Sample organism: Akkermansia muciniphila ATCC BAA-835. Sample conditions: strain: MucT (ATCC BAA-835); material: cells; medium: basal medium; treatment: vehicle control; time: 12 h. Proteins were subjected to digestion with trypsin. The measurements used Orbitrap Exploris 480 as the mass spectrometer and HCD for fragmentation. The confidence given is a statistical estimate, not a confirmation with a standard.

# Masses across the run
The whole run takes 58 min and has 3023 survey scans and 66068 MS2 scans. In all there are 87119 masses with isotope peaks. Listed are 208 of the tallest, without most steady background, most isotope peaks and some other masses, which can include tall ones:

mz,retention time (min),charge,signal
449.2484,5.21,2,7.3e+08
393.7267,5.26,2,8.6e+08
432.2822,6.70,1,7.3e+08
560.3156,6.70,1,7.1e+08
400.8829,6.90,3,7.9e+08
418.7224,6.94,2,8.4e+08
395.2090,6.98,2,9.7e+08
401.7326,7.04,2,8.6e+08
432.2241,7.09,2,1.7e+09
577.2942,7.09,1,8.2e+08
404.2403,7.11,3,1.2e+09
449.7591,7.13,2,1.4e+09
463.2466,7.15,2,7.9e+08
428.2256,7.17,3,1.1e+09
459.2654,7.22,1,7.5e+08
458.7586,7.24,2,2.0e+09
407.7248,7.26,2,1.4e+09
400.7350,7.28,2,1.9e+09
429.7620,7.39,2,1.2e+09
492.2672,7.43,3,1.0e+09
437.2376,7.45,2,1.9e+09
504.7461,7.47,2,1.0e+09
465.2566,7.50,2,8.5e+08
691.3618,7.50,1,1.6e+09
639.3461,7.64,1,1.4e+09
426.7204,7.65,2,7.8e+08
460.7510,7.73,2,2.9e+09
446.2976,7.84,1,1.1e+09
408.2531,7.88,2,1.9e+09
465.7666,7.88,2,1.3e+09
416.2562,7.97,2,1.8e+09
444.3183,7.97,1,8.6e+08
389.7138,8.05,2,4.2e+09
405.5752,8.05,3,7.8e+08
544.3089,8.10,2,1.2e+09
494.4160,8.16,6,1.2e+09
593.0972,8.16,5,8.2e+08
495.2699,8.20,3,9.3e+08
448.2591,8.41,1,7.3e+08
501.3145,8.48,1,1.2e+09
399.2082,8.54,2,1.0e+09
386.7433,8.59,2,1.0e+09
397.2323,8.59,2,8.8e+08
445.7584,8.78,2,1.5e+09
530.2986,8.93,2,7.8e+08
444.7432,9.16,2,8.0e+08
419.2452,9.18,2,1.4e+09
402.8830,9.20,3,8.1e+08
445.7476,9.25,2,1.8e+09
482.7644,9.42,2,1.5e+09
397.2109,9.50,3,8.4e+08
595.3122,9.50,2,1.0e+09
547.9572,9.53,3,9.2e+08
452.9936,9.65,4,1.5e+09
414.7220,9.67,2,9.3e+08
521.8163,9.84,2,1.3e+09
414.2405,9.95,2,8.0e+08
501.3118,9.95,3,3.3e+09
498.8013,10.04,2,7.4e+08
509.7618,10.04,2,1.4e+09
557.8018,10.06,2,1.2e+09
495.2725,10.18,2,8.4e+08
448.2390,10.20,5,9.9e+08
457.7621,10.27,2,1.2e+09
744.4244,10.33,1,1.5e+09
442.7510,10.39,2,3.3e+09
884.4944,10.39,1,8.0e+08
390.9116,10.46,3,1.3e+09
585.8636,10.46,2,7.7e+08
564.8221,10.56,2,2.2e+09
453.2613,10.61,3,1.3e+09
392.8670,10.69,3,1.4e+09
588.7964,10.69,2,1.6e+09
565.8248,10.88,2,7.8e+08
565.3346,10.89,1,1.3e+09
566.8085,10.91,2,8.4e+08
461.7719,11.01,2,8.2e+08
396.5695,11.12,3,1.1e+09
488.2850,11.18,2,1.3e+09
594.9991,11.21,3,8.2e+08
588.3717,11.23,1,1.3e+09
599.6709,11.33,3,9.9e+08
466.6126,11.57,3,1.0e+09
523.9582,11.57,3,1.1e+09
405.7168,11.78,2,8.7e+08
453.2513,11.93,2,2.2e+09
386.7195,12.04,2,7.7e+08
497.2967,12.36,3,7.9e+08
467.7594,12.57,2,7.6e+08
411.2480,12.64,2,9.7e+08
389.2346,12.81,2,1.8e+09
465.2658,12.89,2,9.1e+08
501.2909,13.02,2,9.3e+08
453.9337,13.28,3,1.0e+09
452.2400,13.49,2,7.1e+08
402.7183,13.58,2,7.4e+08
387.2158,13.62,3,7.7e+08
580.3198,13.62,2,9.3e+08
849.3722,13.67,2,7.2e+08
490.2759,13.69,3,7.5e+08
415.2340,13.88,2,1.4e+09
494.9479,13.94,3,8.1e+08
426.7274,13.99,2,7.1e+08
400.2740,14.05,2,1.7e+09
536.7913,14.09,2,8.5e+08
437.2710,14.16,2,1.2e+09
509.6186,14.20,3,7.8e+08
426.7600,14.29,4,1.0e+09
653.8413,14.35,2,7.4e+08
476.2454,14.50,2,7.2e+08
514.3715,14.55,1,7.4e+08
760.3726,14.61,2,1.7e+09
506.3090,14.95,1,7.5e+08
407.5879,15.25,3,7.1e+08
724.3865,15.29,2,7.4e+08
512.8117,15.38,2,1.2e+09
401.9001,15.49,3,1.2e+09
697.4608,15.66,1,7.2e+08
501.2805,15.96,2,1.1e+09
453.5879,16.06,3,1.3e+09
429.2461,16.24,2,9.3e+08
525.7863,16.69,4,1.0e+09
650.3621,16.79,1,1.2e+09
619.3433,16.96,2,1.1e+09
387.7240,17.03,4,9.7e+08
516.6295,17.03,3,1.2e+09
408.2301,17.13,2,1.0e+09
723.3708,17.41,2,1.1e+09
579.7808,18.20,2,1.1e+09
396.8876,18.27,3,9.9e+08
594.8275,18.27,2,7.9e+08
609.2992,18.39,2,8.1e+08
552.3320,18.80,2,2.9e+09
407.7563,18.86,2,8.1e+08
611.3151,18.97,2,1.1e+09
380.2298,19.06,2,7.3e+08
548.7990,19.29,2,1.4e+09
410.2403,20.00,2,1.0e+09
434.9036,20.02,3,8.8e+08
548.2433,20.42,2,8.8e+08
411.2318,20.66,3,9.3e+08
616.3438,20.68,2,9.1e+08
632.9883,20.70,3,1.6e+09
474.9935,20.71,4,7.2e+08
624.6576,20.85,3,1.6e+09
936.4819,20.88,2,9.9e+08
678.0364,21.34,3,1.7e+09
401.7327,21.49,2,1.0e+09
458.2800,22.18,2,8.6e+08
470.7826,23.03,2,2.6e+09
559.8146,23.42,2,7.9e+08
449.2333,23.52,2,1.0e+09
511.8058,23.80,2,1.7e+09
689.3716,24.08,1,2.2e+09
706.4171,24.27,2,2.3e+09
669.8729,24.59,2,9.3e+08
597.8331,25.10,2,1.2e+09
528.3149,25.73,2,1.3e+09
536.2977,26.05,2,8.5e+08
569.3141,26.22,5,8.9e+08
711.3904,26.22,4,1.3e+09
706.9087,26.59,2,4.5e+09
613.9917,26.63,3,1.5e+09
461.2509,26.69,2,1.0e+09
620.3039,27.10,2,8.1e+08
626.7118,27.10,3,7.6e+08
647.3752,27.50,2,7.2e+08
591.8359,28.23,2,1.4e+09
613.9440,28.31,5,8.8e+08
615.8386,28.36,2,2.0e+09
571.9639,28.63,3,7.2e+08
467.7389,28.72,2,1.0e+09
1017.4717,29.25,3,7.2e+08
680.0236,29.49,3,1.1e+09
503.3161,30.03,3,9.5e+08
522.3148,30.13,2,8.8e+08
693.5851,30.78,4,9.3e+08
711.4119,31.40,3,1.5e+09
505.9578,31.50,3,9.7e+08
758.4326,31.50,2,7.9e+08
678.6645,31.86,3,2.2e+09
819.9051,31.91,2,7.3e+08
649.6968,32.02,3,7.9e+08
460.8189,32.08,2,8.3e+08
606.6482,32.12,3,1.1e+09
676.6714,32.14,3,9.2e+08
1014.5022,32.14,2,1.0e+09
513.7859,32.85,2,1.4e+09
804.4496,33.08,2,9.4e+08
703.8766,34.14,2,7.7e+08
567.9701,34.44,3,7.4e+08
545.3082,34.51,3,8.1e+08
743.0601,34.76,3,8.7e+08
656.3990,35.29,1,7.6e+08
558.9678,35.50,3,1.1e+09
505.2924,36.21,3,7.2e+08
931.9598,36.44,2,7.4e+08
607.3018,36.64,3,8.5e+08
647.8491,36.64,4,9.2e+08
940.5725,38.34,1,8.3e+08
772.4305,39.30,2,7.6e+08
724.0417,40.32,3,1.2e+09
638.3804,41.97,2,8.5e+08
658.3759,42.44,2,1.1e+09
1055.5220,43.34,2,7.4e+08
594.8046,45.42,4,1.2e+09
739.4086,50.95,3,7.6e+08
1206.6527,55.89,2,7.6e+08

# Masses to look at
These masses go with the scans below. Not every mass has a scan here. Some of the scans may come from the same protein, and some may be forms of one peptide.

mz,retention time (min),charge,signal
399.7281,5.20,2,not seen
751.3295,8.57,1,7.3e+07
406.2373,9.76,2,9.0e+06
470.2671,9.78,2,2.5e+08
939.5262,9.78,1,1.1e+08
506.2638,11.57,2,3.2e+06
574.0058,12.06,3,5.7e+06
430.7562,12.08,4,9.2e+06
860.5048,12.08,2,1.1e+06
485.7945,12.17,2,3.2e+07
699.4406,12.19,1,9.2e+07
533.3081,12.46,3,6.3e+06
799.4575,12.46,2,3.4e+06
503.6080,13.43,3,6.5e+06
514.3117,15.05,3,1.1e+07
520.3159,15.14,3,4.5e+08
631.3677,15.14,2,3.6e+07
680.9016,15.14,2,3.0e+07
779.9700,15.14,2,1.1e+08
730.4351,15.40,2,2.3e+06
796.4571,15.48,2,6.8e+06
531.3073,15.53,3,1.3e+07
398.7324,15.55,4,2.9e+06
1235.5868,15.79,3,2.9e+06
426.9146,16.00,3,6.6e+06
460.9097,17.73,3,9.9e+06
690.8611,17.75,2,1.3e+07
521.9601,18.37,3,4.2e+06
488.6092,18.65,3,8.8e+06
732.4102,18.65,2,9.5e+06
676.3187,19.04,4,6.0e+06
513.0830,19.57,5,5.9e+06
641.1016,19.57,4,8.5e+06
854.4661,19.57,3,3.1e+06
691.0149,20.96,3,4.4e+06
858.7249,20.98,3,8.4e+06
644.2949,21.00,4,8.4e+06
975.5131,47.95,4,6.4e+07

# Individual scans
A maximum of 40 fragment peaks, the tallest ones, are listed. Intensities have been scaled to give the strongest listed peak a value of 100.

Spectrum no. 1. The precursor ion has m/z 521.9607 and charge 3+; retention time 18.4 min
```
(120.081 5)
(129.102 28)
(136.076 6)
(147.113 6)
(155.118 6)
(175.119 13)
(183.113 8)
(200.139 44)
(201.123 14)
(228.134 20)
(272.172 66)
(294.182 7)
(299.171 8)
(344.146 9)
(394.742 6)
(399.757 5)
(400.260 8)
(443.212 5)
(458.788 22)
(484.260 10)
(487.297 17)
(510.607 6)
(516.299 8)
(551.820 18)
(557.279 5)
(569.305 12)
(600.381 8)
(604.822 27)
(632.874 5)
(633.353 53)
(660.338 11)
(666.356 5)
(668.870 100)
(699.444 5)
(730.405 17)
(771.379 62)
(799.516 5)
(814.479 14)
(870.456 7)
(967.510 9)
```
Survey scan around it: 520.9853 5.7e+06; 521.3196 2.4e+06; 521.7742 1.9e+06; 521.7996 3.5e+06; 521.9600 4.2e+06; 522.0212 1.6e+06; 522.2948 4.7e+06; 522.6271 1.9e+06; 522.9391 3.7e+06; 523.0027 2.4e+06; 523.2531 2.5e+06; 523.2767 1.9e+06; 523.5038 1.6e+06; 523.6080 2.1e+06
Interpreted peaks: 147.113 [y1 +K], 458.788 [y8^2], 516.299 [y9^2 +D], 551.820 [y10^2 +A], 633.353 [y11^2 +Y], 668.870 [y12^2 +A], 228.134 [b2 +NL], 299.171 [b3 +A], 129.102 [y1-H2O], 200.139 [a2], 136.076 [imm Y]
Assignment: NLAYADGLRVSTRK
Reliability: probable
Also possible: n/a
Protein: Uncharacterized protein (Amuc_1656, B2UM31)

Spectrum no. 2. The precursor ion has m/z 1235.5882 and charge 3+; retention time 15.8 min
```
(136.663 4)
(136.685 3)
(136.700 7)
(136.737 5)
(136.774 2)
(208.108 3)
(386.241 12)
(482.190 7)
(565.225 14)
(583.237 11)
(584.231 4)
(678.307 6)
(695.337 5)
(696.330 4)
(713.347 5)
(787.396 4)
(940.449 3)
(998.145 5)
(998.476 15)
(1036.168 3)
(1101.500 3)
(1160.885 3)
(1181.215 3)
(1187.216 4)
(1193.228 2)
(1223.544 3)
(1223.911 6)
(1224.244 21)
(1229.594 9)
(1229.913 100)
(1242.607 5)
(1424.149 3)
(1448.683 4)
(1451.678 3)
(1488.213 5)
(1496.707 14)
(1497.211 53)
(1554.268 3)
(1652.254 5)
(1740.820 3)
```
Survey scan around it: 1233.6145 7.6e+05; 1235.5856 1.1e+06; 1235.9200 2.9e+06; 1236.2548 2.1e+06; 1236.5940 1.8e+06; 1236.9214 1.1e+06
Interpreted peaks: 386.241 [y4], 787.396 [y8], 1496.707 [y28^2], 713.347 [b7], 1488.213 [y28-NH3^2], 208.108 [b2-H2O], 482.190 [b5-NH3], 583.237 [b6-NH3], 695.337 [b7-H2O], 696.330 [b7-NH3], 1229.594 [precursor-H2O^3], 1229.913 [precursor-NH3^3]
Assignment: QPSGETLPPAEDETRFAPKENGGEHKDENSAPAAK
Reliability: uncertain
Also possible: n/a
Protein: Uncharacterized protein (Amuc_1485, B2UL34), if the peptide is right

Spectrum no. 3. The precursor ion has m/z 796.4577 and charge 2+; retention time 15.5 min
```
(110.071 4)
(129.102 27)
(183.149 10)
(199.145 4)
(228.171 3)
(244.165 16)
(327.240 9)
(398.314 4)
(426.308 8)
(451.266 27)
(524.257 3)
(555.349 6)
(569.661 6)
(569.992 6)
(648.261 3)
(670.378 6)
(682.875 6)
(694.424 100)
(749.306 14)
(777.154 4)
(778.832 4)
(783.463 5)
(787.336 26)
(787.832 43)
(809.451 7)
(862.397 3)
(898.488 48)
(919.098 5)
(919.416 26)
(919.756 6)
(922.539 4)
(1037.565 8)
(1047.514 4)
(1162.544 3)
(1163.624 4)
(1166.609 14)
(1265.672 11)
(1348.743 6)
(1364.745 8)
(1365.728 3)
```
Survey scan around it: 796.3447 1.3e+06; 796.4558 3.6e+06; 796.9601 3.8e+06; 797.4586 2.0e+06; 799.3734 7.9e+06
Interpreted peaks: 244.165 [y2 +PK], 694.424 [y7], 809.451 [y8 +D], 922.539 [y9 +L], 1037.565 [y10 +D], 1166.609 [y11 +E], 1265.672 [y12 +V], 1364.745 [y13 +V], 682.875 [y13^2], 228.171 [b2 +KV], 327.240 [b3 +V], 426.308 [b4 +V], 555.349 [b5 +E], 670.378 [b6 +D], 783.463 [b7 +L], 898.488 [b8 +D], 1163.624 [b11 +PPA], 1348.743 [b13 +GK], 129.102 [y1-H2O], 398.314 [a4], 199.145 [VV internal], 451.266 [PPAGK internal]
Assignment: KVVVEDLDPPAGKPK
Reliability: secure
Also possible: n/a
Protein: Uncharacterized protein (Amuc_1485, B2UL34)

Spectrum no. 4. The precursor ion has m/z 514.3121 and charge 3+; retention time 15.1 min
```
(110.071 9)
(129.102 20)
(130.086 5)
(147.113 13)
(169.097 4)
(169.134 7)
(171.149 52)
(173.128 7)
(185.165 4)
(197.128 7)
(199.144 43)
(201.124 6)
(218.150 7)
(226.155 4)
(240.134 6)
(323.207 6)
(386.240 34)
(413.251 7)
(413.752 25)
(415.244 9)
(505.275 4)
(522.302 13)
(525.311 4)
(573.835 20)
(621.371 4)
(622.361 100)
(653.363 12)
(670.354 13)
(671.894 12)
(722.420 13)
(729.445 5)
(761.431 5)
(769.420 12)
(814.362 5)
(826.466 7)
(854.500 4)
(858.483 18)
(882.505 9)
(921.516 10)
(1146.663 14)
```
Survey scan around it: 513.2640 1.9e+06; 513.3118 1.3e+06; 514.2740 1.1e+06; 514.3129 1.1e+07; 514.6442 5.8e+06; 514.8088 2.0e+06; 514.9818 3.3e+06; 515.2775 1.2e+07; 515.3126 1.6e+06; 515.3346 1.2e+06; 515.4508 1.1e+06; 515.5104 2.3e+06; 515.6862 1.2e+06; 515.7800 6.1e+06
Interpreted peaks: 147.113 [y1 +K], 218.150 [y2 +A], 386.240 [y4 +PA], 722.420 [y8], 921.516 [y11 +GAA], 525.311 [y12^2 +K], 1146.663 [y13 +P], 573.835 [y13^2], 622.361 [y14^2 +P], 415.244 [y14^3], 671.894 [y15^2 +V], 199.144 [b2 +VV], 129.102 [y1-H2O], 130.086 [y1-NH3], 201.124 [y2-NH3], 171.149 [a2], 169.097 [AP internal], 169.134 [VP-CO internal], 197.128 [VP internal], 226.155 [PK internal], 240.134 [AAP internal], 323.207 [PPK internal], 505.275 [PS(-18.01)AVPA internal], 522.302 [PPKGAA internal]
Assignment: VVVPPKGAAPS(-18.01)AVPAAK
Reliability: probable
Also possible: n/a
Protein: Uncharacterized protein (Amuc_1656, B2UM31)

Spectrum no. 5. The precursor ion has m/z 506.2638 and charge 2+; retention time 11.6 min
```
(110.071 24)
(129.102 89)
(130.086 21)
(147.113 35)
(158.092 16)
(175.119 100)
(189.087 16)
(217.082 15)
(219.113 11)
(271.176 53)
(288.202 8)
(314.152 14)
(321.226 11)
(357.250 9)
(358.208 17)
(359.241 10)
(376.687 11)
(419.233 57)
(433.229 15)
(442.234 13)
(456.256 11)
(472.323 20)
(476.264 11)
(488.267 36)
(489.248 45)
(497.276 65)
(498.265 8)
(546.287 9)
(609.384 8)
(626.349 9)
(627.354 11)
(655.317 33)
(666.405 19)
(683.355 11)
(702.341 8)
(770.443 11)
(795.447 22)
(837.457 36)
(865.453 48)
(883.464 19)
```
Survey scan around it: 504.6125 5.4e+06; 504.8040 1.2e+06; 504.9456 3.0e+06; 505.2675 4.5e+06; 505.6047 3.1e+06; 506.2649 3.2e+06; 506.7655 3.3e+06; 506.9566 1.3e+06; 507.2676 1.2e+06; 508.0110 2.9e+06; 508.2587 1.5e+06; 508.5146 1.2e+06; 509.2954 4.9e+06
Interpreted peaks: 175.119 [y1 +R], 359.241 [y3 +LA], 472.323 [y4 +L], 609.384 [y5 +H], 666.405 [y6 +G], 795.447 [y7 +E], 217.082 [b2 +SE], 158.092 [y1-NH3], 189.087 [a2], 110.071 [imm H]
Assignment: SEEGHLLAR
Reliability: secure
Also possible: n/a
Protein: Transferase hexapeptide repeat containing protein (Amuc_0814, B2UQB2)

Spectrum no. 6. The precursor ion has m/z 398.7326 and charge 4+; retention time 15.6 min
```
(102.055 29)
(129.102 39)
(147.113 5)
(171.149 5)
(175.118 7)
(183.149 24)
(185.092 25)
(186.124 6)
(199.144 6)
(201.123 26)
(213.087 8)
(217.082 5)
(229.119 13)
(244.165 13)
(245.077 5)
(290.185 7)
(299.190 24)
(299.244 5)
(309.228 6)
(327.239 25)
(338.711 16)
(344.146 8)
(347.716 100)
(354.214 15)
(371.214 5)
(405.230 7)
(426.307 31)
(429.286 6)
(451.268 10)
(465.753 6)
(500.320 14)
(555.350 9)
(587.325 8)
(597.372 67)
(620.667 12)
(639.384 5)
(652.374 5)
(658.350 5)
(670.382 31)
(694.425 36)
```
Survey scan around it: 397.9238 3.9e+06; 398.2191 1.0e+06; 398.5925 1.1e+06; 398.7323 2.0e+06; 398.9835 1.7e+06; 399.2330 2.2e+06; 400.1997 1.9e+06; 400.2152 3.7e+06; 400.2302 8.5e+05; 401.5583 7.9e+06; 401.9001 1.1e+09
The same neutral mass as scan 3, at another charge and at about the same time. Shared peaks include that scan's b3, b4, b5, b6, y2 and y7.
Interpreted peaks: 147.113 [y1 +K], 244.165 [y2 +P], 429.286 [y4 +GK], 500.320 [y5 +A], 597.372 [y6 +P], 299.190 [y6^2], 694.425 [y7 +P], 347.716 [y7^2], 405.230 [y8^2 +D], 327.239 [b3 +KVV], 426.307 [b4 +V], 555.350 [b5 +E], 670.382 [b6 +D], 129.102 [y1-H2O], 309.228 [b3-H2O], 299.244 [a3], 171.149 [VV-CO internal], 185.092 [DP-CO internal], 186.124 [GK internal], 199.144 [VV internal], 201.123 [VE-CO internal], 213.087 [DP internal], 217.082 [ED-CO internal], 229.119 [VE internal], 245.077 [ED internal], 344.146 [VED internal], 354.214 [PAGK internal], 451.268 [PPAGK internal], 102.055 [imm E]
Assignment: KVVVEDLDPPAGKPK
Reliability: secure
Also possible: n/a
Protein: Uncharacterized protein (Amuc_1485, B2UL34)

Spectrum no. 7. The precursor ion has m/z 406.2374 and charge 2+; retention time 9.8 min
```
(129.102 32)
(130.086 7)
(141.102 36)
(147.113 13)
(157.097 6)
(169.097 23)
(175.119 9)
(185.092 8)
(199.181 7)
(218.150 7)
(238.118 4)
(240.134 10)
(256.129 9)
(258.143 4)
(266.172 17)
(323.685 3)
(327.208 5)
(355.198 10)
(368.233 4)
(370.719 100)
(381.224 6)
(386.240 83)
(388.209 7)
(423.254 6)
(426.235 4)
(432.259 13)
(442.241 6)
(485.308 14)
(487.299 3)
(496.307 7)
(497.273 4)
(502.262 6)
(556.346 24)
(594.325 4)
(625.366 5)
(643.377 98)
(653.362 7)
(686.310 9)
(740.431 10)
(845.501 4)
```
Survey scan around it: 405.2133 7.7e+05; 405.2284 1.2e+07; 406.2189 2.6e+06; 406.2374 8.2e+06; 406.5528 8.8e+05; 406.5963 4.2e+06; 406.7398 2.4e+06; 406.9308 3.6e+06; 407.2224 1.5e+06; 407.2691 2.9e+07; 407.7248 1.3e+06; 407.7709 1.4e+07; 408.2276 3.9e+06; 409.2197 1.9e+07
Compared with scan 4, this peptide measures about 729.45 Da lighter. Shared peaks include scan 4's y1, y2 and y4.
Interpreted peaks: 147.113 [y1 +K], 218.150 [y2 +A], 386.240 [y4 +PA], 485.308 [y5 +V], 556.346 [y6 +A], 643.377 [y7 +S], 740.431 [y8 +P], 370.719 [y8^2], 169.097 [b2 +AP], 256.129 [b3 +S], 426.235 [b5 +AV], 594.325 [b7 +PA], 129.102 [y1-H2O], 130.086 [y1-NH3], 625.366 [y7-H2O], 238.118 [b3-H2O], 141.102 [a2], 157.097 [PS-CO internal], 185.092 [PS internal], 240.134 [PAA internal], 258.143 [SAV internal], 355.198 [PSAV internal]
Assignment: APSAVPAAK
Reliability: secure
Also possible: n/a
Protein: Uncharacterized protein (Amuc_1656, B2UM31)

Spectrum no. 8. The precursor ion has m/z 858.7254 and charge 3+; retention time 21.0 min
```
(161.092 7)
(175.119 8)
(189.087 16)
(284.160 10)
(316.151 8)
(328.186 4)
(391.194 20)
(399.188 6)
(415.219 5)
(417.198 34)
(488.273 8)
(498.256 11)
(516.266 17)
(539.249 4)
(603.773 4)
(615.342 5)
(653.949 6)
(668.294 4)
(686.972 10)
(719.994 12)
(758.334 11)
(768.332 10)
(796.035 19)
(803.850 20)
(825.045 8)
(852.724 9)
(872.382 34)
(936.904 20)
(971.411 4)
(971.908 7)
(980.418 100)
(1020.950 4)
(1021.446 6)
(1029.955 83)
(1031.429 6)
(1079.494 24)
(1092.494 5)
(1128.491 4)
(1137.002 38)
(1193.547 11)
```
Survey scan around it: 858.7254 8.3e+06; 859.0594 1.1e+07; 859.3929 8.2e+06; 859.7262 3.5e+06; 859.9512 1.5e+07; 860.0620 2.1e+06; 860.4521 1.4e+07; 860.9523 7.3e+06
Interpreted peaks: 175.119 [y1 +R], 391.194 [y3 +SE], 539.249 [y9^2], 603.773 [y10^2 +E], 668.294 [y11^2 +E], 768.332 [y13^2 +AE], 803.850 [y14^2 +A], 872.382 [y15^2 +H], 936.904 [y16^2 +E], 980.418 [y17^2 +S], 1029.955 [y18^2 +V], 1079.494 [y19^2 +V], 1137.002 [y20^2 +D], 758.334 [y20^3], 1193.547 [y21^2 +L], 796.035 [y21^3], 825.045 [y22^3 +S], 189.087 [b2 +TS], 417.198 [b4 +LD], 516.266 [b5 +V], 615.342 [b6 +V], 1092.494 [b20^2], 971.411 [y17-H2O^2], 971.908 [y17-NH3^2], 1020.950 [y18-H2O^2], 1021.446 [y18-NH3^2], 1128.491 [y20-NH3^2], 284.160 [b3-H2O], 399.188 [b4-H2O], 498.256 [b5-H2O], 161.092 [a2], 488.273 [a5], 852.724 [precursor-H2O^3], 316.151 [SLD internal], 328.186 [LDV internal], 415.219 [SLDV internal]
Assignment: TSLDVVSEHAAEEESARQEDSER
Reliability: secure
Also possible: n/a
Protein: Uncharacterized protein (Amuc_1485, B2UL34)

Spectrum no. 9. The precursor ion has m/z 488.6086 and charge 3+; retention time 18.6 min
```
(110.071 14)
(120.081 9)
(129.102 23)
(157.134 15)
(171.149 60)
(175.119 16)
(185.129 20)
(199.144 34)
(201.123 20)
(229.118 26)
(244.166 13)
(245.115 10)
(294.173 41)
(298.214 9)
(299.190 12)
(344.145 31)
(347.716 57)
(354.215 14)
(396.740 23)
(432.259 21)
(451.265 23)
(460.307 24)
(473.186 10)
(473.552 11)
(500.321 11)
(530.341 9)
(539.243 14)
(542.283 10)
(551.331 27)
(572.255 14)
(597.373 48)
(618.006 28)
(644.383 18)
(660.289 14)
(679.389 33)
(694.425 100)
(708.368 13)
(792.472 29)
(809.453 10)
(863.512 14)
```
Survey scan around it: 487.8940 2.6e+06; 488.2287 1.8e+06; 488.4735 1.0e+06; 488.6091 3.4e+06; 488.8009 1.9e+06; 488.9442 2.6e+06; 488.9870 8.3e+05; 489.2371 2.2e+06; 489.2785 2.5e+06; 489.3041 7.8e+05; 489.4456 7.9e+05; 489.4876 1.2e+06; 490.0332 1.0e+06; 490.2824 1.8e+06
Compared with scan 3, this peptide measures about 128.10 Da lighter. Recurring here: that scan's y2, y7 and y8. Shifted by that mass: that scan's b3 to 199.144 (b2 here), b4 to 298.214 (b3 here), b6 to 542.283 (b5 here).
Interpreted peaks: 244.166 [y2 +PK], 500.321 [y5 +AGK], 597.373 [y6 +P], 299.190 [y6^2], 694.425 [y7 +P], 347.716 [y7^2], 809.453 [y8 +D], 199.144 [b2 +VV], 298.214 [b3 +V], 542.283 [b5 +ED], 129.102 [y1-H2O], 171.149 [a2], 344.145 [VED internal], 354.215 [PAGK internal], 451.265 [PPAGK internal], 473.186 [EDLD internal]
Assignment: VVVEDLDPPAGKPK
Reliability: secure
Also possible: n/a
Protein: Uncharacterized protein (Amuc_1485, B2UL34)
Likely also present: LALQTFKR [z=2] - 175.119 [y1], 185.129 [b2], 551.331 [y4], 679.389 [y5], 792.472 [y6], 863.512 [y7]

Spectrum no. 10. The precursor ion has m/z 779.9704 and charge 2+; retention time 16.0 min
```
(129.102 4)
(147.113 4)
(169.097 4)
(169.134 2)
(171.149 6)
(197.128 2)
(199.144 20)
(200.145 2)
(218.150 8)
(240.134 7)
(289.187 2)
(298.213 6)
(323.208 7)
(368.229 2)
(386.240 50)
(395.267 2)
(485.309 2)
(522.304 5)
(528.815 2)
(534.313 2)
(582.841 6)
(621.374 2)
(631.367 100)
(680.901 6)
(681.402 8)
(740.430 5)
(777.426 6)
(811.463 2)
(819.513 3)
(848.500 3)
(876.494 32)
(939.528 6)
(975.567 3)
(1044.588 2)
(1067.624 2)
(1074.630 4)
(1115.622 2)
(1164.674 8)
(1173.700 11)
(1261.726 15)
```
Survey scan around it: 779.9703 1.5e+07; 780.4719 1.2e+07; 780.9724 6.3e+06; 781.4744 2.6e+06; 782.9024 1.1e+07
Relative to scan 4, the neutral mass is about 18.01 Da heavier. The peaks in common include scan 4's b2, y1, y2 and y4. Shifted by that mass, divided by the ion's charge: that scan's y8 to 740.430, y11 to 939.528, y12^2 to 534.313, y13 to 1164.674, y13^2 to 582.841.
Interpreted peaks: 147.113 [y1 +K], 218.150 [y2 +A], 289.187 [y3 +A], 386.240 [y4 +P], 485.309 [y5 +V], 740.430 [y8 +PSA], 811.463 [y9 +A], 939.528 [y11 +GA], 1067.624 [y12 +K], 534.313 [y12^2], 1164.674 [y13 +P], 582.841 [y13^2], 1261.726 [y14 +P], 631.367 [y14^2], 680.901 [y15^2 +V], 199.144 [b2 +VV], 298.213 [b3 +V], 395.267 [b4 +P], 819.513 [b9], 1074.630 [b12 +PSA], 1173.700 [b13 +V], 129.102 [y1-H2O], 368.229 [y4-H2O], 528.815 [b12-H2O^2], 171.149 [a2], 169.097 [AP internal], 169.134 [VP-CO internal], 197.128 [VP internal], 240.134 [AAP internal], 323.208 [PPK internal], 522.304 [PPKGAA internal], 200.145 [b2 iso1], 681.402 [y15^2 iso1]
Assignment: VVVPPKGAAPSAVPAAK
Reliability: secure
Also possible: n/a
Protein: Uncharacterized protein (Amuc_1656, B2UM31)

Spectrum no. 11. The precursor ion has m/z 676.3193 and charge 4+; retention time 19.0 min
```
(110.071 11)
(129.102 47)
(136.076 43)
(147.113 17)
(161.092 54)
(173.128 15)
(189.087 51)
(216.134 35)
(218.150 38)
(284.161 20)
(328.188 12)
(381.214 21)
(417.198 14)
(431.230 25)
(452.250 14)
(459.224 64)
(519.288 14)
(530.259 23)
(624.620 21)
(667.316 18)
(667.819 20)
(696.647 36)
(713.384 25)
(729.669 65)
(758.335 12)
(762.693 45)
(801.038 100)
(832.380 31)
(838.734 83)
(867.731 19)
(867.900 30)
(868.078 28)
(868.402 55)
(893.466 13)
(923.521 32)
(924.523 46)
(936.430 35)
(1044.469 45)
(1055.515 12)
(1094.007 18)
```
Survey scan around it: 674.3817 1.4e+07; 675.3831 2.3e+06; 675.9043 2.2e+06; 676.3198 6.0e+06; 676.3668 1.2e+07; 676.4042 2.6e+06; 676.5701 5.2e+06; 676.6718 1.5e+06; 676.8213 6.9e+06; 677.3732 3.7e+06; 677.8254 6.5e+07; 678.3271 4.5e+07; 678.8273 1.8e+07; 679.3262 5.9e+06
Compared with scan 8, this peptide measures about 128.09 Da heavier. Recurring here: that scan's b2 and b4. Shifted by that mass, divided by the ion's charge: that scan's y3 to 519.288 (y4 here), y10^2 to 667.819 (y11^2 here), y13^2 to 832.380 (y14^2 here), y14^2 to 867.900 (y15^2 here), y15^2 to 936.430 (y16^2 here).
Interpreted peaks: 147.113 [y1 +K], 519.288 [y4 +SER], 667.819 [y11^2], 832.380 [y14^2 +AEE], 867.900 [y15^2 +A], 936.430 [y16^2 +H], 624.620 [y16^3], 1044.469 [y18^2 +SE], 696.647 [y18^3], 1094.007 [y19^2 +V], 729.669 [y19^3], 762.693 [y20^3 +V], 801.038 [y21^3 +D], 838.734 [y22^3 +L], 867.731 [y23^3 +S], 189.087 [b2 +TS], 417.198 [b4 +LD], 129.102 [y1-H2O], 284.161 [b3-H2O], 161.092 [a2], 328.188 [LDV internal], 110.071 [imm H], 868.402 [y15^2 iso1]
Assignment: TSLDVVSEHAAEEESARQEDSERK
Reliability: secure
Also possible: n/a
Protein: Uncharacterized protein (Amuc_1485, B2UL34)

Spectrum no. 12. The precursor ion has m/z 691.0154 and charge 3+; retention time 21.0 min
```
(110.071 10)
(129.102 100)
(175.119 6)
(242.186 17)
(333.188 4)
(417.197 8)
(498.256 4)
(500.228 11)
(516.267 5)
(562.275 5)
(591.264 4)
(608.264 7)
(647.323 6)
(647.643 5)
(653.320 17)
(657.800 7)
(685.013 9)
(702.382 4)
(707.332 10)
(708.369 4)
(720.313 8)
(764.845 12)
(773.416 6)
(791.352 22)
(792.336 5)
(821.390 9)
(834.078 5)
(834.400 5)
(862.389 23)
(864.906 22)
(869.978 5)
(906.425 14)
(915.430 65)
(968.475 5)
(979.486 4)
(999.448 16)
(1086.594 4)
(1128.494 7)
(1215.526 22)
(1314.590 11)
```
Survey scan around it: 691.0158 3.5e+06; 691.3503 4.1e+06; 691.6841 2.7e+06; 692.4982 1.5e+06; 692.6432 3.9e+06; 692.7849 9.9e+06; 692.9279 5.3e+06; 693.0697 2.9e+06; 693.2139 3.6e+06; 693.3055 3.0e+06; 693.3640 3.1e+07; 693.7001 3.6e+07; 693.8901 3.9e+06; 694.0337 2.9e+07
Interpreted peaks: 175.119 [y1 +R], 333.188 [y3 +SA], 720.313 [y6 +EEE], 791.352 [y7 +A], 862.389 [y8 +A], 999.448 [y9 +H], 500.228 [y9^2], 1128.494 [y10 +E], 1215.526 [y11 +S], 608.264 [y11^2], 1314.590 [y12 +V], 657.800 [y12^2], 707.332 [y13^2 +V], 764.845 [y14^2 +D], 821.390 [y15^2 +L], 864.906 [y16^2 +S], 915.430 [y17^2 +T], 653.320 [y18^3 +K], 242.186 [b2 +LK], 906.425 [y17-H2O^2], 685.013 [precursor-H2O^3], 417.197 [TSLD internal], 110.071 [imm H]
Assignment: LKTSLDVVSEHAAEEESAR
Reliability: secure
Also possible: n/a
Protein: Uncharacterized protein (Amuc_1485, B2UL34)

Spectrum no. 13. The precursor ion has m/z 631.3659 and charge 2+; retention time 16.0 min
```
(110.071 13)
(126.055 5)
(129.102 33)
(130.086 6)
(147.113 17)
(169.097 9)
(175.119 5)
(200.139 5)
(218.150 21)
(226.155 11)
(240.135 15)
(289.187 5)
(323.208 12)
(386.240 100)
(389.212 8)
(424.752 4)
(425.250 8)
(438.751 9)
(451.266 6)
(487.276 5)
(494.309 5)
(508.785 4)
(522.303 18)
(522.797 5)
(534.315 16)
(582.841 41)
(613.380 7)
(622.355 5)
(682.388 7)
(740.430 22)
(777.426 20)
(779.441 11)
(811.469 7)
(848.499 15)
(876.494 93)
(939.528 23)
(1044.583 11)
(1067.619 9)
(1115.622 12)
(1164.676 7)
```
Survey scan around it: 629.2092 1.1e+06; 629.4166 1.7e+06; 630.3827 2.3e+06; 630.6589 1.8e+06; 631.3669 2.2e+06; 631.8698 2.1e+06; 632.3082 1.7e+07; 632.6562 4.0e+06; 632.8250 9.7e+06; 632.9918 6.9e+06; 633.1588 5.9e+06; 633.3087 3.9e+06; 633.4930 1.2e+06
Relative to scan 10, this peptide measures about 297.21 Da lighter. The two peak together, so the shorter may have broken off the longer in the ion source. The peaks in common include scan 10's y4, y8, y9, y11, y12, y12^2, y13 and y13^2. Shifted by that mass: that scan's b9 to 522.303 (b6 here), b12 to 777.426 (b9 here), b13 to 876.494 (b10 here).
Interpreted peaks: 147.113 [y1 +K], 218.150 [y2 +A], 289.187 [y3 +A], 386.240 [y4 +P], 740.430 [y8], 811.469 [y9 +A], 939.528 [y11 +GA], 1067.619 [y12 +K], 534.315 [y12^2], 1164.676 [y13 +P], 582.841 [y13^2], 323.208 [b3 +PPK], 451.266 [b5 +GA], 522.303 [b6 +A], 777.426 [b9 +PSA], 876.494 [b10 +V], 438.751 [b10^2], 487.276 [b11^2 +P], 1044.583 [b12 +A], 522.797 [b12^2], 1115.622 [b13 +A], 129.102 [y1-H2O], 130.086 [y1-NH3], 200.139 [y2-H2O], 494.309 [a6], 848.499 [a10], 169.097 [AP internal], 226.155 [PK internal], 240.135 [AAP internal], 425.250 [PKGAA internal]
Assignment: PPKGAAPSAVPAAK
Reliability: secure
Also possible: n/a
Protein: Uncharacterized protein (Amuc_1656, B2UM31)

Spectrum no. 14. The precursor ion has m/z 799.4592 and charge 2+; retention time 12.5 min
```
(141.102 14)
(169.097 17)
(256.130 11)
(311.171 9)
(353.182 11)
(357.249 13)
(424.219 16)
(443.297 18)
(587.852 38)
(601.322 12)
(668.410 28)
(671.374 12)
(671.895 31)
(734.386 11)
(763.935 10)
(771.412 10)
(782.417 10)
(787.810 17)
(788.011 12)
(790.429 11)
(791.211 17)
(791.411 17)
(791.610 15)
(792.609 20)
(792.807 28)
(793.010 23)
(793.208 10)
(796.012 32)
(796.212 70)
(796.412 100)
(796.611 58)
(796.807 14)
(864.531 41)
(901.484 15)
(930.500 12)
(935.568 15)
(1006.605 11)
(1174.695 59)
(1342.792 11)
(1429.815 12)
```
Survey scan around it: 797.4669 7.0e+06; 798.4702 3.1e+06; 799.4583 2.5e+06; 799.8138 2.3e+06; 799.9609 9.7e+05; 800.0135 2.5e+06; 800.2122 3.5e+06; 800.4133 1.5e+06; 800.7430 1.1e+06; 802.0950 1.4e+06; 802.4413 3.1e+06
Interpreted peaks: 443.297 [y4], 668.410 [y6 +PQ], 864.531 [y8 +PV], 935.568 [y9 +A], 1006.605 [y10 +A], 1174.695 [y12 +PA], 587.852 [y12^2], 1342.792 [y14 +PA], 671.895 [y14^2], 1429.815 [y15 +S], 763.935 [y16^2 +P], 169.097 [b2 +AP], 256.130 [b3 +S], 353.182 [b4 +P], 424.219 [b5 +A], 734.386 [b9], 930.500 [b11 +PV], 141.102 [a2], 311.171 [APAA internal]
Assignment: APSPAPAAAPVPQPAKK
Reliability: secure
Also possible: n/a
Protein: Uncharacterized protein (Amuc_1485, B2UL34)

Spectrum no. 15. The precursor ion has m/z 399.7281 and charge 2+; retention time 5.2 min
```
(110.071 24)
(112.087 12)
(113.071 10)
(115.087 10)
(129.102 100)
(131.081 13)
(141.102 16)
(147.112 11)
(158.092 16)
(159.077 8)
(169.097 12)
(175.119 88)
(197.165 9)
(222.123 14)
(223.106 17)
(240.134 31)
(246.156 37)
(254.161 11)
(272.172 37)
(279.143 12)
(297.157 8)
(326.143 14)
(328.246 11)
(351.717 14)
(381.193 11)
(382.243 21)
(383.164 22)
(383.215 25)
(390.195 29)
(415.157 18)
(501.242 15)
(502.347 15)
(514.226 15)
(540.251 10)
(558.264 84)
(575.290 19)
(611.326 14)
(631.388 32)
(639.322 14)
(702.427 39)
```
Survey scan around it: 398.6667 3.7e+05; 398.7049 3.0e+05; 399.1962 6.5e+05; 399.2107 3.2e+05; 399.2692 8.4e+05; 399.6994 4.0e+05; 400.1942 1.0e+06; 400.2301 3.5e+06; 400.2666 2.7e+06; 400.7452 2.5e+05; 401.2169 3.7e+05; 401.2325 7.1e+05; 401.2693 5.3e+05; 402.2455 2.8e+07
Interpreted peaks: 147.112 [y1 +K], 129.102 [y1-H2O], 540.251 [y5-NH3], 110.071 [imm H]
Assignment: KLADSHK
Reliability: uncertain
Also possible: n/a
Protein: Uncharacterized protein (CXU09_06540, A0AAP8NM93), if the peptide is right

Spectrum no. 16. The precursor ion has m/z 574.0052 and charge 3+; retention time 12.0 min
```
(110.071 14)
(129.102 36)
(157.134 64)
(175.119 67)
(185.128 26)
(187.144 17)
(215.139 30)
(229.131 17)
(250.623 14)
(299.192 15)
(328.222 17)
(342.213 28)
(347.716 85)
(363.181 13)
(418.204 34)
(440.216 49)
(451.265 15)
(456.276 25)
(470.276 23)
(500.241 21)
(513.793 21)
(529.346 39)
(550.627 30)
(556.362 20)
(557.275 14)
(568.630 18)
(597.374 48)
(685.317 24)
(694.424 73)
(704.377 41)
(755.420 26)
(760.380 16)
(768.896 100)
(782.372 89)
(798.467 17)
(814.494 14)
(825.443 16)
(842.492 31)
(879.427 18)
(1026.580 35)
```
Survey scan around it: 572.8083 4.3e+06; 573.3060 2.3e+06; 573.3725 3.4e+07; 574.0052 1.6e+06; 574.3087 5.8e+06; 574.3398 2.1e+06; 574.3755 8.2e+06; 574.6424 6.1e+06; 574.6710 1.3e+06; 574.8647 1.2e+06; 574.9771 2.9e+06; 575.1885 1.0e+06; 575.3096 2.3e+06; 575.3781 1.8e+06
Against scan 6, this peptide measures about 128.09 Da heavier. The peaks in common include scan 6's y6, y6^2, y7 and y7^2. Moved by the same mass: scan 6's b6 to 798.467 (b7 here).
Interpreted peaks: 597.374 [y6], 299.192 [y6^2], 694.424 [y7 +P], 347.716 [y7^2], 129.102 [b2^2 +KK], 798.467 [b7], 456.276 [b8^2 +L], 1026.580 [b9 +D], 513.793 [b9^2], 451.265 [PPAGK internal]
Assignment: KKVVVEDLDPPAGKPK
Reliability: probable
Also possible: n/a
Protein: Uncharacterized protein (Amuc_1485, B2UL34)
Likely also present: ALEKRPFPPGQHGMR [z=3] - 175.119 [y1], 185.128 [b2], 363.181 [y3], 500.241 [y4], 685.317 [y6], 782.372 [y7], 842.492 [b7], 879.427 [y8]

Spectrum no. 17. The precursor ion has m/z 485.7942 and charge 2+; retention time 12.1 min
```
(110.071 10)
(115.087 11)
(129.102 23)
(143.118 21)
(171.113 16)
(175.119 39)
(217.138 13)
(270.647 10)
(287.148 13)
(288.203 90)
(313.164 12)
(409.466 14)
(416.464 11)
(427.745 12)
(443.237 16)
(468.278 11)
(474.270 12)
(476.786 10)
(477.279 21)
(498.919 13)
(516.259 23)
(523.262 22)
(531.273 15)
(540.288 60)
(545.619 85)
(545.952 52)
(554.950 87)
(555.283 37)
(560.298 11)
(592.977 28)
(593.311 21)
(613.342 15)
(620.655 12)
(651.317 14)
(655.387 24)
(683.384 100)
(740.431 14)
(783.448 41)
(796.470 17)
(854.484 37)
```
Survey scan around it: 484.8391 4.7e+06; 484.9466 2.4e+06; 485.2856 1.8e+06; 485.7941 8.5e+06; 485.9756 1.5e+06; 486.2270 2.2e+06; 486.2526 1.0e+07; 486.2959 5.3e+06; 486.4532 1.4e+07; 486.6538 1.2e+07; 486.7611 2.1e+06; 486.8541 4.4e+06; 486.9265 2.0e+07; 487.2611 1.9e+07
Interpreted peaks: 175.119 [y1 +R], 288.203 [y2 +I], 474.270 [y4 +GE], 171.113 [b2 +VA], 683.384 [b7], 796.470 [b8 +I], 613.342 [y5-NH3], 783.448 [y7-NH3], 854.484 [y8-NH3], 427.745 [y8-NH3^2], 143.118 [a2], 655.387 [a7], 476.786 [precursor-H2O^2], 477.279 [precursor-NH3^2]
Assignment: VAGIRGEIR
Reliability: favoured
Also possible: n/a
Protein: Uncharacterized protein (Amuc_1485, B2UL34), if the peptide is right

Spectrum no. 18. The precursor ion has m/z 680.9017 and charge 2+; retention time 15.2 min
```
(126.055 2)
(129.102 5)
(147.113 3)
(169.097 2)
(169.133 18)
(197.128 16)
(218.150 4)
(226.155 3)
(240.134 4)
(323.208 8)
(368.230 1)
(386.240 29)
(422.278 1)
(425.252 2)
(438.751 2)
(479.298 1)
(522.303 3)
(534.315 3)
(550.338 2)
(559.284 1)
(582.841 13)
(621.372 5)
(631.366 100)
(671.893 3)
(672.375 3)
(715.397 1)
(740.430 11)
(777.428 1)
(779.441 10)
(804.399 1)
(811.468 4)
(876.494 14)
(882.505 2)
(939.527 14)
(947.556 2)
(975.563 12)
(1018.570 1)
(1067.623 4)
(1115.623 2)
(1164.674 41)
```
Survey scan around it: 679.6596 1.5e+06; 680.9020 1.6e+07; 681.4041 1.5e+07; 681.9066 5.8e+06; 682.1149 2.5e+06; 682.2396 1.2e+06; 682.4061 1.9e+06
Compared with scan 13, the neutral mass is about 99.07 Da heavier. The two peak together, so the shorter may have broken off the longer in the ion source. Shared peaks include scan 13's y4, y8, y9, y11, y12, y12^2, y13 and y13^2. Shifted by that mass: scan 13's b3 to 422.278 (b4 here), b5 to 550.338 (b6 here), b6 to 621.372 (b7 here), b9 to 876.494 (b10 here), b10 to 975.563 (b11 here).
Interpreted peaks: 147.113 [y1 +K], 218.150 [y2 +A], 386.240 [y4 +PA], 740.430 [y8], 811.468 [y9 +A], 882.505 [y10 +A], 939.527 [y11 +G], 1067.623 [y12 +K], 534.315 [y12^2], 1164.674 [y13 +P], 582.841 [y13^2], 631.366 [y14^2 +P], 197.128 [b2 +VP], 422.278 [b4 +PK], 479.298 [b5 +G], 550.338 [b6 +A], 621.372 [b7 +A], 876.494 [b10 +PSA], 438.751 [b10^2], 975.563 [b11 +V], 129.102 [y1-H2O], 368.230 [y4-H2O], 169.133 [a2], 671.893 [precursor-H2O^2], 169.097 [AP internal], 226.155 [PK internal], 240.134 [AAP internal], 323.208 [PPK internal], 425.252 [PKGAA internal], 522.303 [PPKGAA internal]
Assignment: VPPKGAAPSAVPAAK
Reliability: secure
Also possible: n/a
Protein: Uncharacterized protein (Amuc_1656, B2UM31)

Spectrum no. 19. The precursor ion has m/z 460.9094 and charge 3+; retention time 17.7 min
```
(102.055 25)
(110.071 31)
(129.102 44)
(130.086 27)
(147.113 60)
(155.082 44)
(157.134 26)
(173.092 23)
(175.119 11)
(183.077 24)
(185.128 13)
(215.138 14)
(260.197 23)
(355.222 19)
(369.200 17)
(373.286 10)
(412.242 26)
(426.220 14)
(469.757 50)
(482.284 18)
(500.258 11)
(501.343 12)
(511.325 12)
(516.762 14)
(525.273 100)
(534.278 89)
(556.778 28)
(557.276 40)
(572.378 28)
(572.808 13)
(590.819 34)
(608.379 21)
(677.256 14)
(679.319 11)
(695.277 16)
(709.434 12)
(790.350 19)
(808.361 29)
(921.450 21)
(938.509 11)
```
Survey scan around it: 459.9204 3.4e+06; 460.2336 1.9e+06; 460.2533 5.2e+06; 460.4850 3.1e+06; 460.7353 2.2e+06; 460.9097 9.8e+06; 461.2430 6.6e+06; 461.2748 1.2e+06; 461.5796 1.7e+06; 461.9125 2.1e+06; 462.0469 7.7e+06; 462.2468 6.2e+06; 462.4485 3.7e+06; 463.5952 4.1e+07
Interpreted peaks: 147.113 [y1 +K], 260.197 [y2 +L], 373.286 [y3 +L], 501.343 [y4 +Q], 572.378 [y5 +A], 709.434 [y6 +H], 355.222 [y6^2], 412.242 [y7^2 +N], 938.509 [y8 +D], 469.757 [y8^2], 534.278 [y9^2 +E], 590.819 [y10^2 +L], 129.102 [y1-H2O], 130.086 [y1-NH3], 525.273 [y9-H2O^2], 183.077 [b2-H2O], 102.055 [a1], 173.092 [a2], 157.134 [AL-CO internal], 185.128 [AL internal], 110.071 [imm H]
Assignment: EALEDNHAQLLK
Reliability: secure
Also possible: n/a
Protein: Uncharacterized protein (Amuc_1485, B2UL34)

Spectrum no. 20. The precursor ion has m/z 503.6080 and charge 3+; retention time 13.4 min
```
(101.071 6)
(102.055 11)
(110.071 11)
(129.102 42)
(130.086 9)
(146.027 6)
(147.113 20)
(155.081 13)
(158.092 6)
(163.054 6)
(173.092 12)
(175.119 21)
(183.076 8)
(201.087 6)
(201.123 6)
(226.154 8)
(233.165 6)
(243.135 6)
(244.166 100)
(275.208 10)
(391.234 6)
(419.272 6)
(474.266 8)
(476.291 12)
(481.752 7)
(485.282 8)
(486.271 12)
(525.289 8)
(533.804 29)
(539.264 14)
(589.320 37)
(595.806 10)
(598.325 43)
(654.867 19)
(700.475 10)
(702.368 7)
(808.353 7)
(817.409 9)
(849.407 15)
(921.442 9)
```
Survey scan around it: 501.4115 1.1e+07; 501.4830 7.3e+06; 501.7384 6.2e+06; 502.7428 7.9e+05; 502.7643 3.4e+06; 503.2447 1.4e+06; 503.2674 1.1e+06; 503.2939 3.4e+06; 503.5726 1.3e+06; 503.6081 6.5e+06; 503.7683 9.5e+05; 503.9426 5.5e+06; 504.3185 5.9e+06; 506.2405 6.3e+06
Against scan 19, this peptide measures about 128.10 Da heavier. Shared peaks include scan 19's y1. Moved by the same mass, divided by the ion's charge: scan 19's y5 to 700.475 (y6 here), y6^2 to 419.272 (y7^2 here), y7^2 to 476.291 (y8^2 here), y8^2 to 533.804 (y9^2 here), y9^2 to 598.325 (y10^2 here).
Interpreted peaks: 147.113 [y1 +K], 275.208 [y2 +K], 700.475 [y6], 419.272 [y7^2 +H], 476.291 [y8^2 +N], 533.804 [y9^2 +D], 598.325 [y10^2 +E], 654.867 [y11^2 +L], 201.087 [b2 +EA], 129.102 [y1-H2O], 130.086 [y1-NH3], 525.289 [y9-NH3^2], 589.320 [y10-H2O^2], 183.076 [b2-H2O], 102.055 [a1], 173.092 [a2], 243.135 [LE internal], 101.071 [imm Q], 110.071 [imm H]
Assignment: EALEDNHAQLLKK
Reliability: secure
Also possible: n/a
Protein: Uncharacterized protein (Amuc_1485, B2UL34)

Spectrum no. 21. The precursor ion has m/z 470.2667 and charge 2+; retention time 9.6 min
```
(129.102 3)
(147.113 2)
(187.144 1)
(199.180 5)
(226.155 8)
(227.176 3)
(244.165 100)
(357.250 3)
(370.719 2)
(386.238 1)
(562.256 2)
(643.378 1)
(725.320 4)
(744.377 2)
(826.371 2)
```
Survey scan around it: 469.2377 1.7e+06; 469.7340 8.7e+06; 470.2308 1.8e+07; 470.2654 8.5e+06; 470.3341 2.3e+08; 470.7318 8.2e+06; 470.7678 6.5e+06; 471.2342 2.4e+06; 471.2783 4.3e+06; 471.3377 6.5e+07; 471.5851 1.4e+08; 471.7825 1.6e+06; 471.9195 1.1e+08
Relative to scan 7, the neutral mass is about 128.06 Da heavier. The two peak together, so the shorter may have broken off the longer in the ion source. Recurring here: that scan's y1, y4, y7 and y8^2.
Interpreted peaks: 147.113 [y1 +K], 386.238 [y4 +PAA], 643.378 [y7 +SAV], 370.719 [y8^2 +P], 129.102 [y1-H2O]
Assignment: GAAPSAVPAAK
Reliability: probable
Also possible: n/a
Protein: Uncharacterized protein (Amuc_1656, B2UM31)

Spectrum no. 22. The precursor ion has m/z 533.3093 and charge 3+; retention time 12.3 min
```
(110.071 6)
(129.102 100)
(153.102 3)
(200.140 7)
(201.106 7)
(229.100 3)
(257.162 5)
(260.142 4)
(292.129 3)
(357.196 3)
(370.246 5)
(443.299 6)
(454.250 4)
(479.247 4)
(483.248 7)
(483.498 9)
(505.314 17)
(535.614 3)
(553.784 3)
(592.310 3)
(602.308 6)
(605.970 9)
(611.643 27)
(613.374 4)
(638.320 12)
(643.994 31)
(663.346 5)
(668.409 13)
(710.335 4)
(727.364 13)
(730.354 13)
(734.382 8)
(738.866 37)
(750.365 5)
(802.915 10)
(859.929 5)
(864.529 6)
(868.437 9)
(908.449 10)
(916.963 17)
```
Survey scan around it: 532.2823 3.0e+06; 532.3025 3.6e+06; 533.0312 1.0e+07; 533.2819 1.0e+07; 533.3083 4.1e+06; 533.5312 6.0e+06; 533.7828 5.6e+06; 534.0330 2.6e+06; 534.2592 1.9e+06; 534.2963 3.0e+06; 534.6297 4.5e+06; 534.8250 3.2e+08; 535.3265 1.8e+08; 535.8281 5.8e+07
Same neutral mass as scan 14, in a different charge state and at about the same time. Recurring here: scan 14's b9, y4, y6 and y8.
Interpreted peaks: 443.299 [y4], 668.409 [y6 +PQ], 864.529 [y8 +PV], 592.310 [b7], 663.346 [b8 +A], 734.382 [b9 +A], 129.102 [y1-H2O]
Assignment: APSPAPAAAPVPQPAKK
Reliability: probable
Also possible: n/a
Protein: Uncharacterized protein (Amuc_1485, B2UL34)

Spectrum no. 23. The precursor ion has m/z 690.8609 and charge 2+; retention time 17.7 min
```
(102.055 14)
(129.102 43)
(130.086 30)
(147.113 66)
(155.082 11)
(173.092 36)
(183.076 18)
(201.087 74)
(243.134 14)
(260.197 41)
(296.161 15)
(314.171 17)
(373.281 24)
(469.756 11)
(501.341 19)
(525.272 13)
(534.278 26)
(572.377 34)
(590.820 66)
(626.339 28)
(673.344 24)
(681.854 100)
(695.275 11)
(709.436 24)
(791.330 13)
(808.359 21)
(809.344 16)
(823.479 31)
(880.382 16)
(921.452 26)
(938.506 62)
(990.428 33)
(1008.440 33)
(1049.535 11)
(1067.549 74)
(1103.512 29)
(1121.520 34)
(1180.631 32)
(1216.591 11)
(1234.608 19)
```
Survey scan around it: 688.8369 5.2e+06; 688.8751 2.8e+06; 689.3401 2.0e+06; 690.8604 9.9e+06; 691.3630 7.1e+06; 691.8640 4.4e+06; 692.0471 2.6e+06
Same neutral mass as scan 19, at another charge and at about the same time. Shared peaks include scan 19's y3, y4, y5, y6, y8, y8^2, y9^2 and y10^2.
Interpreted peaks: 147.113 [y1 +K], 260.197 [y2 +L], 373.281 [y3 +L], 501.341 [y4 +Q], 572.377 [y5 +A], 709.436 [y6 +H], 823.479 [y7 +N], 938.506 [y8 +D], 469.756 [y8^2], 1067.549 [y9 +E], 534.278 [y9^2], 1180.631 [y10 +L], 590.820 [y10^2], 626.339 [y11^2 +A], 201.087 [b2 +EA], 314.171 [b3 +L], 809.344 [b7], 880.382 [b8 +A], 1008.440 [b9 +Q], 1121.520 [b10 +L], 1234.608 [b11 +L], 129.102 [y1-H2O], 130.086 [y1-NH3], 1049.535 [y9-H2O], 525.272 [y9-H2O^2], 183.076 [b2-H2O], 296.161 [b3-H2O], 791.330 [b7-H2O], 990.428 [b9-H2O], 1103.512 [b10-H2O], 1216.591 [b11-H2O], 102.055 [a1], 173.092 [a2], 681.854 [precursor-H2O^2], 243.134 [LE internal]
Assignment: EALEDNHAQLLK
Reliability: secure
Also possible: n/a
Protein: Uncharacterized protein (Amuc_1485, B2UL34)

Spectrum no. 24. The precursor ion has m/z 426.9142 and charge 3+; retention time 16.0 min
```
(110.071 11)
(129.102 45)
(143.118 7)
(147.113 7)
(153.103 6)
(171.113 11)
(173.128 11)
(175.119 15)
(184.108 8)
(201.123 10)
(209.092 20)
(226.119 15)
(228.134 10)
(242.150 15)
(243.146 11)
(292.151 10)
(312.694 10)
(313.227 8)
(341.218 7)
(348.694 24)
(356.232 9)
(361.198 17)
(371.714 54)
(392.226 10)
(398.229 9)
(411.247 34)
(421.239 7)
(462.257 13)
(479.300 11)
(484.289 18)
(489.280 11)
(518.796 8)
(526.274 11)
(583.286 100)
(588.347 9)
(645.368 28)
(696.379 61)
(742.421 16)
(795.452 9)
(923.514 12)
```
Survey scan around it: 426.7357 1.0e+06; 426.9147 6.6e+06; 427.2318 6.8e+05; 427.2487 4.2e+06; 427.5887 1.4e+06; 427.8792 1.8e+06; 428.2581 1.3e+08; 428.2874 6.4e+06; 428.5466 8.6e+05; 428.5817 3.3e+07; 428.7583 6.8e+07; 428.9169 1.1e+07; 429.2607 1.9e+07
Interpreted peaks: 175.119 [y1 +R], 411.247 [y3 +HV], 526.274 [y4 +D], 292.151 [y5^2 +G], 696.379 [y6 +I], 348.694 [y6^2], 795.452 [y7 +V], 398.229 [y7^2], 923.514 [y9 +GA], 462.257 [y9^2], 518.796 [y10^2 +L], 243.146 [b2 +NK], 356.232 [b3 +L], 484.289 [b5 +GA], 226.119 [b2-NH3], 421.239 [precursor-NH3^3], 143.118 [LG-CO internal], 171.113 [LG internal], 228.134 [GAV internal], 242.150 [LGA internal], 341.218 [LGAV internal], 110.071 [imm H]
Assignment: NKLGAVIGDHVR
Reliability: secure
Also possible: n/a
Protein: Transferase hexapeptide repeat containing protein (Amuc_0814, B2UQB2)

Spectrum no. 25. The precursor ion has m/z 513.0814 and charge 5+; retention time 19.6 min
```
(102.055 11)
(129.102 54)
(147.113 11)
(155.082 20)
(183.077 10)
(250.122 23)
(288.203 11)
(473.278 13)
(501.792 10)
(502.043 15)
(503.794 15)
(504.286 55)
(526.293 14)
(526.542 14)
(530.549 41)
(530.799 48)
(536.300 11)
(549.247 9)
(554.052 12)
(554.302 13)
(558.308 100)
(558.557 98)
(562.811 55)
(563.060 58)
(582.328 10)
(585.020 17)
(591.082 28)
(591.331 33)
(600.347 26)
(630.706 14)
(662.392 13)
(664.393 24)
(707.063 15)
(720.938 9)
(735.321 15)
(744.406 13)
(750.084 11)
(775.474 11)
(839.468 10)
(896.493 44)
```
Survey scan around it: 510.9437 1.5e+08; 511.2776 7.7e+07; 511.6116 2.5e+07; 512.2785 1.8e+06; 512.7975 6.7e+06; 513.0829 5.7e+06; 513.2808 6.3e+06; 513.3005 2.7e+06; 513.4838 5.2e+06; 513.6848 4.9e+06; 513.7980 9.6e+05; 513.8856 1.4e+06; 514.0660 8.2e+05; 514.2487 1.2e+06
Interpreted peaks: 288.203 [y2 +IR], 536.300 [y8^2], 600.347 [y9^2 +K], 664.393 [y10^2 +K], 720.938 [y11^2 +L], 585.020 [y14^3 +AQL], 630.706 [y15^3 +H], 707.063 [y17^3 +DN], 750.084 [y18^3 +E], 183.077 [b2-H2O], 102.055 [a1]
Assignment: EALEDNHAQLLKKQEQLREIR
Reliability: probable
Also possible: n/a
Protein: Uncharacterized protein (Amuc_1485, B2UL34)
Likely also present: KGTLYVICK [z=2] - 147.113 [y1], 250.122 [y2], 662.392 [b6], 775.474 [b7], 839.468 [y7], 896.493 [y8]

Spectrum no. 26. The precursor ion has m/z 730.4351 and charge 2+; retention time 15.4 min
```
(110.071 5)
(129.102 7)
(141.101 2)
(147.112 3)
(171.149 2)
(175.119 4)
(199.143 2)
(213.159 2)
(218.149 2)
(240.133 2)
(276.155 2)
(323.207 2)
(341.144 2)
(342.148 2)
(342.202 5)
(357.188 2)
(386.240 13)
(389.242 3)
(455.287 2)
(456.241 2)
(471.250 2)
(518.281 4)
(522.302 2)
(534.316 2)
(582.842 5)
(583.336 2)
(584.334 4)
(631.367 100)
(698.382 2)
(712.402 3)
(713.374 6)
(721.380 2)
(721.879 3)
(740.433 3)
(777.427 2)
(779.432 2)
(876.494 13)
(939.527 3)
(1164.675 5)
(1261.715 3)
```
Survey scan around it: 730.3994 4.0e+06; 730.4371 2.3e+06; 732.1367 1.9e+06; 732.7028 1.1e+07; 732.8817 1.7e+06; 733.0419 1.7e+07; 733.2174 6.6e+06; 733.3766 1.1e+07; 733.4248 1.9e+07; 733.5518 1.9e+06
Compared with scan 18, the neutral mass is about 99.07 Da heavier. Shared peaks include that scan's y2, y4, y8, y11, y12^2, y13, y13^2 and y14^2.
Interpreted peaks: 147.112 [y1 +K], 218.149 [y2 +A], 386.240 [y4 +PA], 740.433 [y8], 939.527 [y11 +GAA], 534.316 [y12^2 +K], 1164.675 [y13 +P], 582.842 [y13^2], 1261.715 [y14 +P], 631.367 [y14^2], 199.143 [b2 +VV], 129.102 [y1-H2O], 171.149 [a2], 240.133 [AAP internal], 323.207 [PPK internal], 522.302 [PPKGAA internal]
Assignment: VVPPKGAAPSAVPAAK
Reliability: secure
Also possible: n/a
Protein: Uncharacterized protein (Amuc_1656, B2UM31)

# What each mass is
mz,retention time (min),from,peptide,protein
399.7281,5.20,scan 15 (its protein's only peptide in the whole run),KLADSHK (uncertain),"Uncharacterized protein (A0AAP8NM93), if the peptide is right (rests on one peptide)"
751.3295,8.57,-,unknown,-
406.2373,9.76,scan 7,APSAVPAAK,Uncharacterized protein (B2UM31)
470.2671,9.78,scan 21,GAAPSAVPAAK,Uncharacterized protein (B2UM31)
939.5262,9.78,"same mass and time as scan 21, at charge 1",GAAPSAVPAAK,Uncharacterized protein (B2UM31)
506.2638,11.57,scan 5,SEEGHLLAR,Transferase hexapeptide repeat containing protein (B2UQB2)
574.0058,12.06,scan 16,KKVVVEDLDPPAGKPK,Uncharacterized protein (B2UL34)
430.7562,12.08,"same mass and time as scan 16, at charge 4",KKVVVEDLDPPAGKPK,Uncharacterized protein (B2UL34)
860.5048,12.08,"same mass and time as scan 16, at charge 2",KKVVVEDLDPPAGKPK,Uncharacterized protein (B2UL34)
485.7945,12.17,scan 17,VAGIRGEIR (uncertain),"Uncharacterized protein (B2UL34), if the peptide is right"
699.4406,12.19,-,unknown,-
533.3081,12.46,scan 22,APSPAPAAAPVPQPAKK,Uncharacterized protein (B2UL34)
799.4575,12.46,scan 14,APSPAPAAAPVPQPAKK,Uncharacterized protein (B2UL34)
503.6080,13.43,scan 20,EALEDNHAQLLKK,Uncharacterized protein (B2UL34)
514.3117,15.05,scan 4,VVVPPKGAAPS(-18.01)AVPAAK,Uncharacterized protein (B2UM31)
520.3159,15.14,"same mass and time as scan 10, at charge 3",VVVPPKGAAPSAVPAAK,Uncharacterized protein (B2UM31)
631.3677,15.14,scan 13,PPKGAAPSAVPAAK,Uncharacterized protein (B2UM31)
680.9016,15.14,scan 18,VPPKGAAPSAVPAAK,Uncharacterized protein (B2UM31)
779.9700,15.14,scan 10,VVVPPKGAAPSAVPAAK,Uncharacterized protein (B2UM31)
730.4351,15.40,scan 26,VVPPKGAAPSAVPAAK,Uncharacterized protein (B2UM31)
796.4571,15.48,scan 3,KVVVEDLDPPAGKPK,Uncharacterized protein (B2UL34)
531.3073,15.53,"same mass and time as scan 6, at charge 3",KVVVEDLDPPAGKPK,Uncharacterized protein (B2UL34)
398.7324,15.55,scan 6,KVVVEDLDPPAGKPK,Uncharacterized protein (B2UL34)
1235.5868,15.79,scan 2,QPSGETLPPAEDETRFAPKENGGEHKDENSAPAAK (uncertain),"Uncharacterized protein (B2UL34), if the peptide is right"
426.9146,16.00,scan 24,NKLGAVIGDHVR,Transferase hexapeptide repeat containing protein (B2UQB2)
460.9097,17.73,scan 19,EALEDNHAQLLK,Uncharacterized protein (B2UL34)
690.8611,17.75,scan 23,EALEDNHAQLLK,Uncharacterized protein (B2UL34)
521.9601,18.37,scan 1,NLAYADGLRVSTRK,Uncharacterized protein (B2UM31)
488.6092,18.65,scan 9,VVVEDLDPPAGKPK,Uncharacterized protein (B2UL34)
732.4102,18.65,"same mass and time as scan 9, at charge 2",VVVEDLDPPAGKPK,Uncharacterized protein (B2UL34)
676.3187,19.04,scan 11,TSLDVVSEHAAEEESARQEDSERK,Uncharacterized protein (B2UL34)
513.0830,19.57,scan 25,EALEDNHAQLLKKQEQLREIR,Uncharacterized protein (B2UL34)
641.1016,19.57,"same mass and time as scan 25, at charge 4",EALEDNHAQLLKKQEQLREIR,Uncharacterized protein (B2UL34)
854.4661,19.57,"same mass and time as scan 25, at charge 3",EALEDNHAQLLKKQEQLREIR,Uncharacterized protein (B2UL34)
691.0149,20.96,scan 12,LKTSLDVVSEHAAEEESAR,Uncharacterized protein (B2UL34)
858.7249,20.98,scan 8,TSLDVVSEHAAEEESARQEDSER,Uncharacterized protein (B2UL34)
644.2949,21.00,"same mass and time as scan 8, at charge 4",TSLDVVSEHAAEEESARQEDSER,Uncharacterized protein (B2UL34)
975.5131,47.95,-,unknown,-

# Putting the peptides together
- Scans 1, 4, 7, 10, 13, 18, 21 and 26: 7 peptides of Uncharacterized protein (Amuc_1656, B2UM31). These scans cover residues 168-181 and 197-213 of its 263 residues.
- Scans 3, 6, 8, 9, 11, 12, 14, 16, 19, 20, 22, 23 and 25: 10 peptides of Uncharacterized protein (Amuc_1485, B2UL34). These scans cover residues 46-71, 113-133 and 272-303 of its 334 residues. Scans 2 and 17 may belong here too.
- Scans 5 and 24: 2 peptides of Transferase hexapeptide repeat containing protein (Amuc_0814, B2UQB2). These scans cover residues 59-67 and 230-241 of its 269 residues.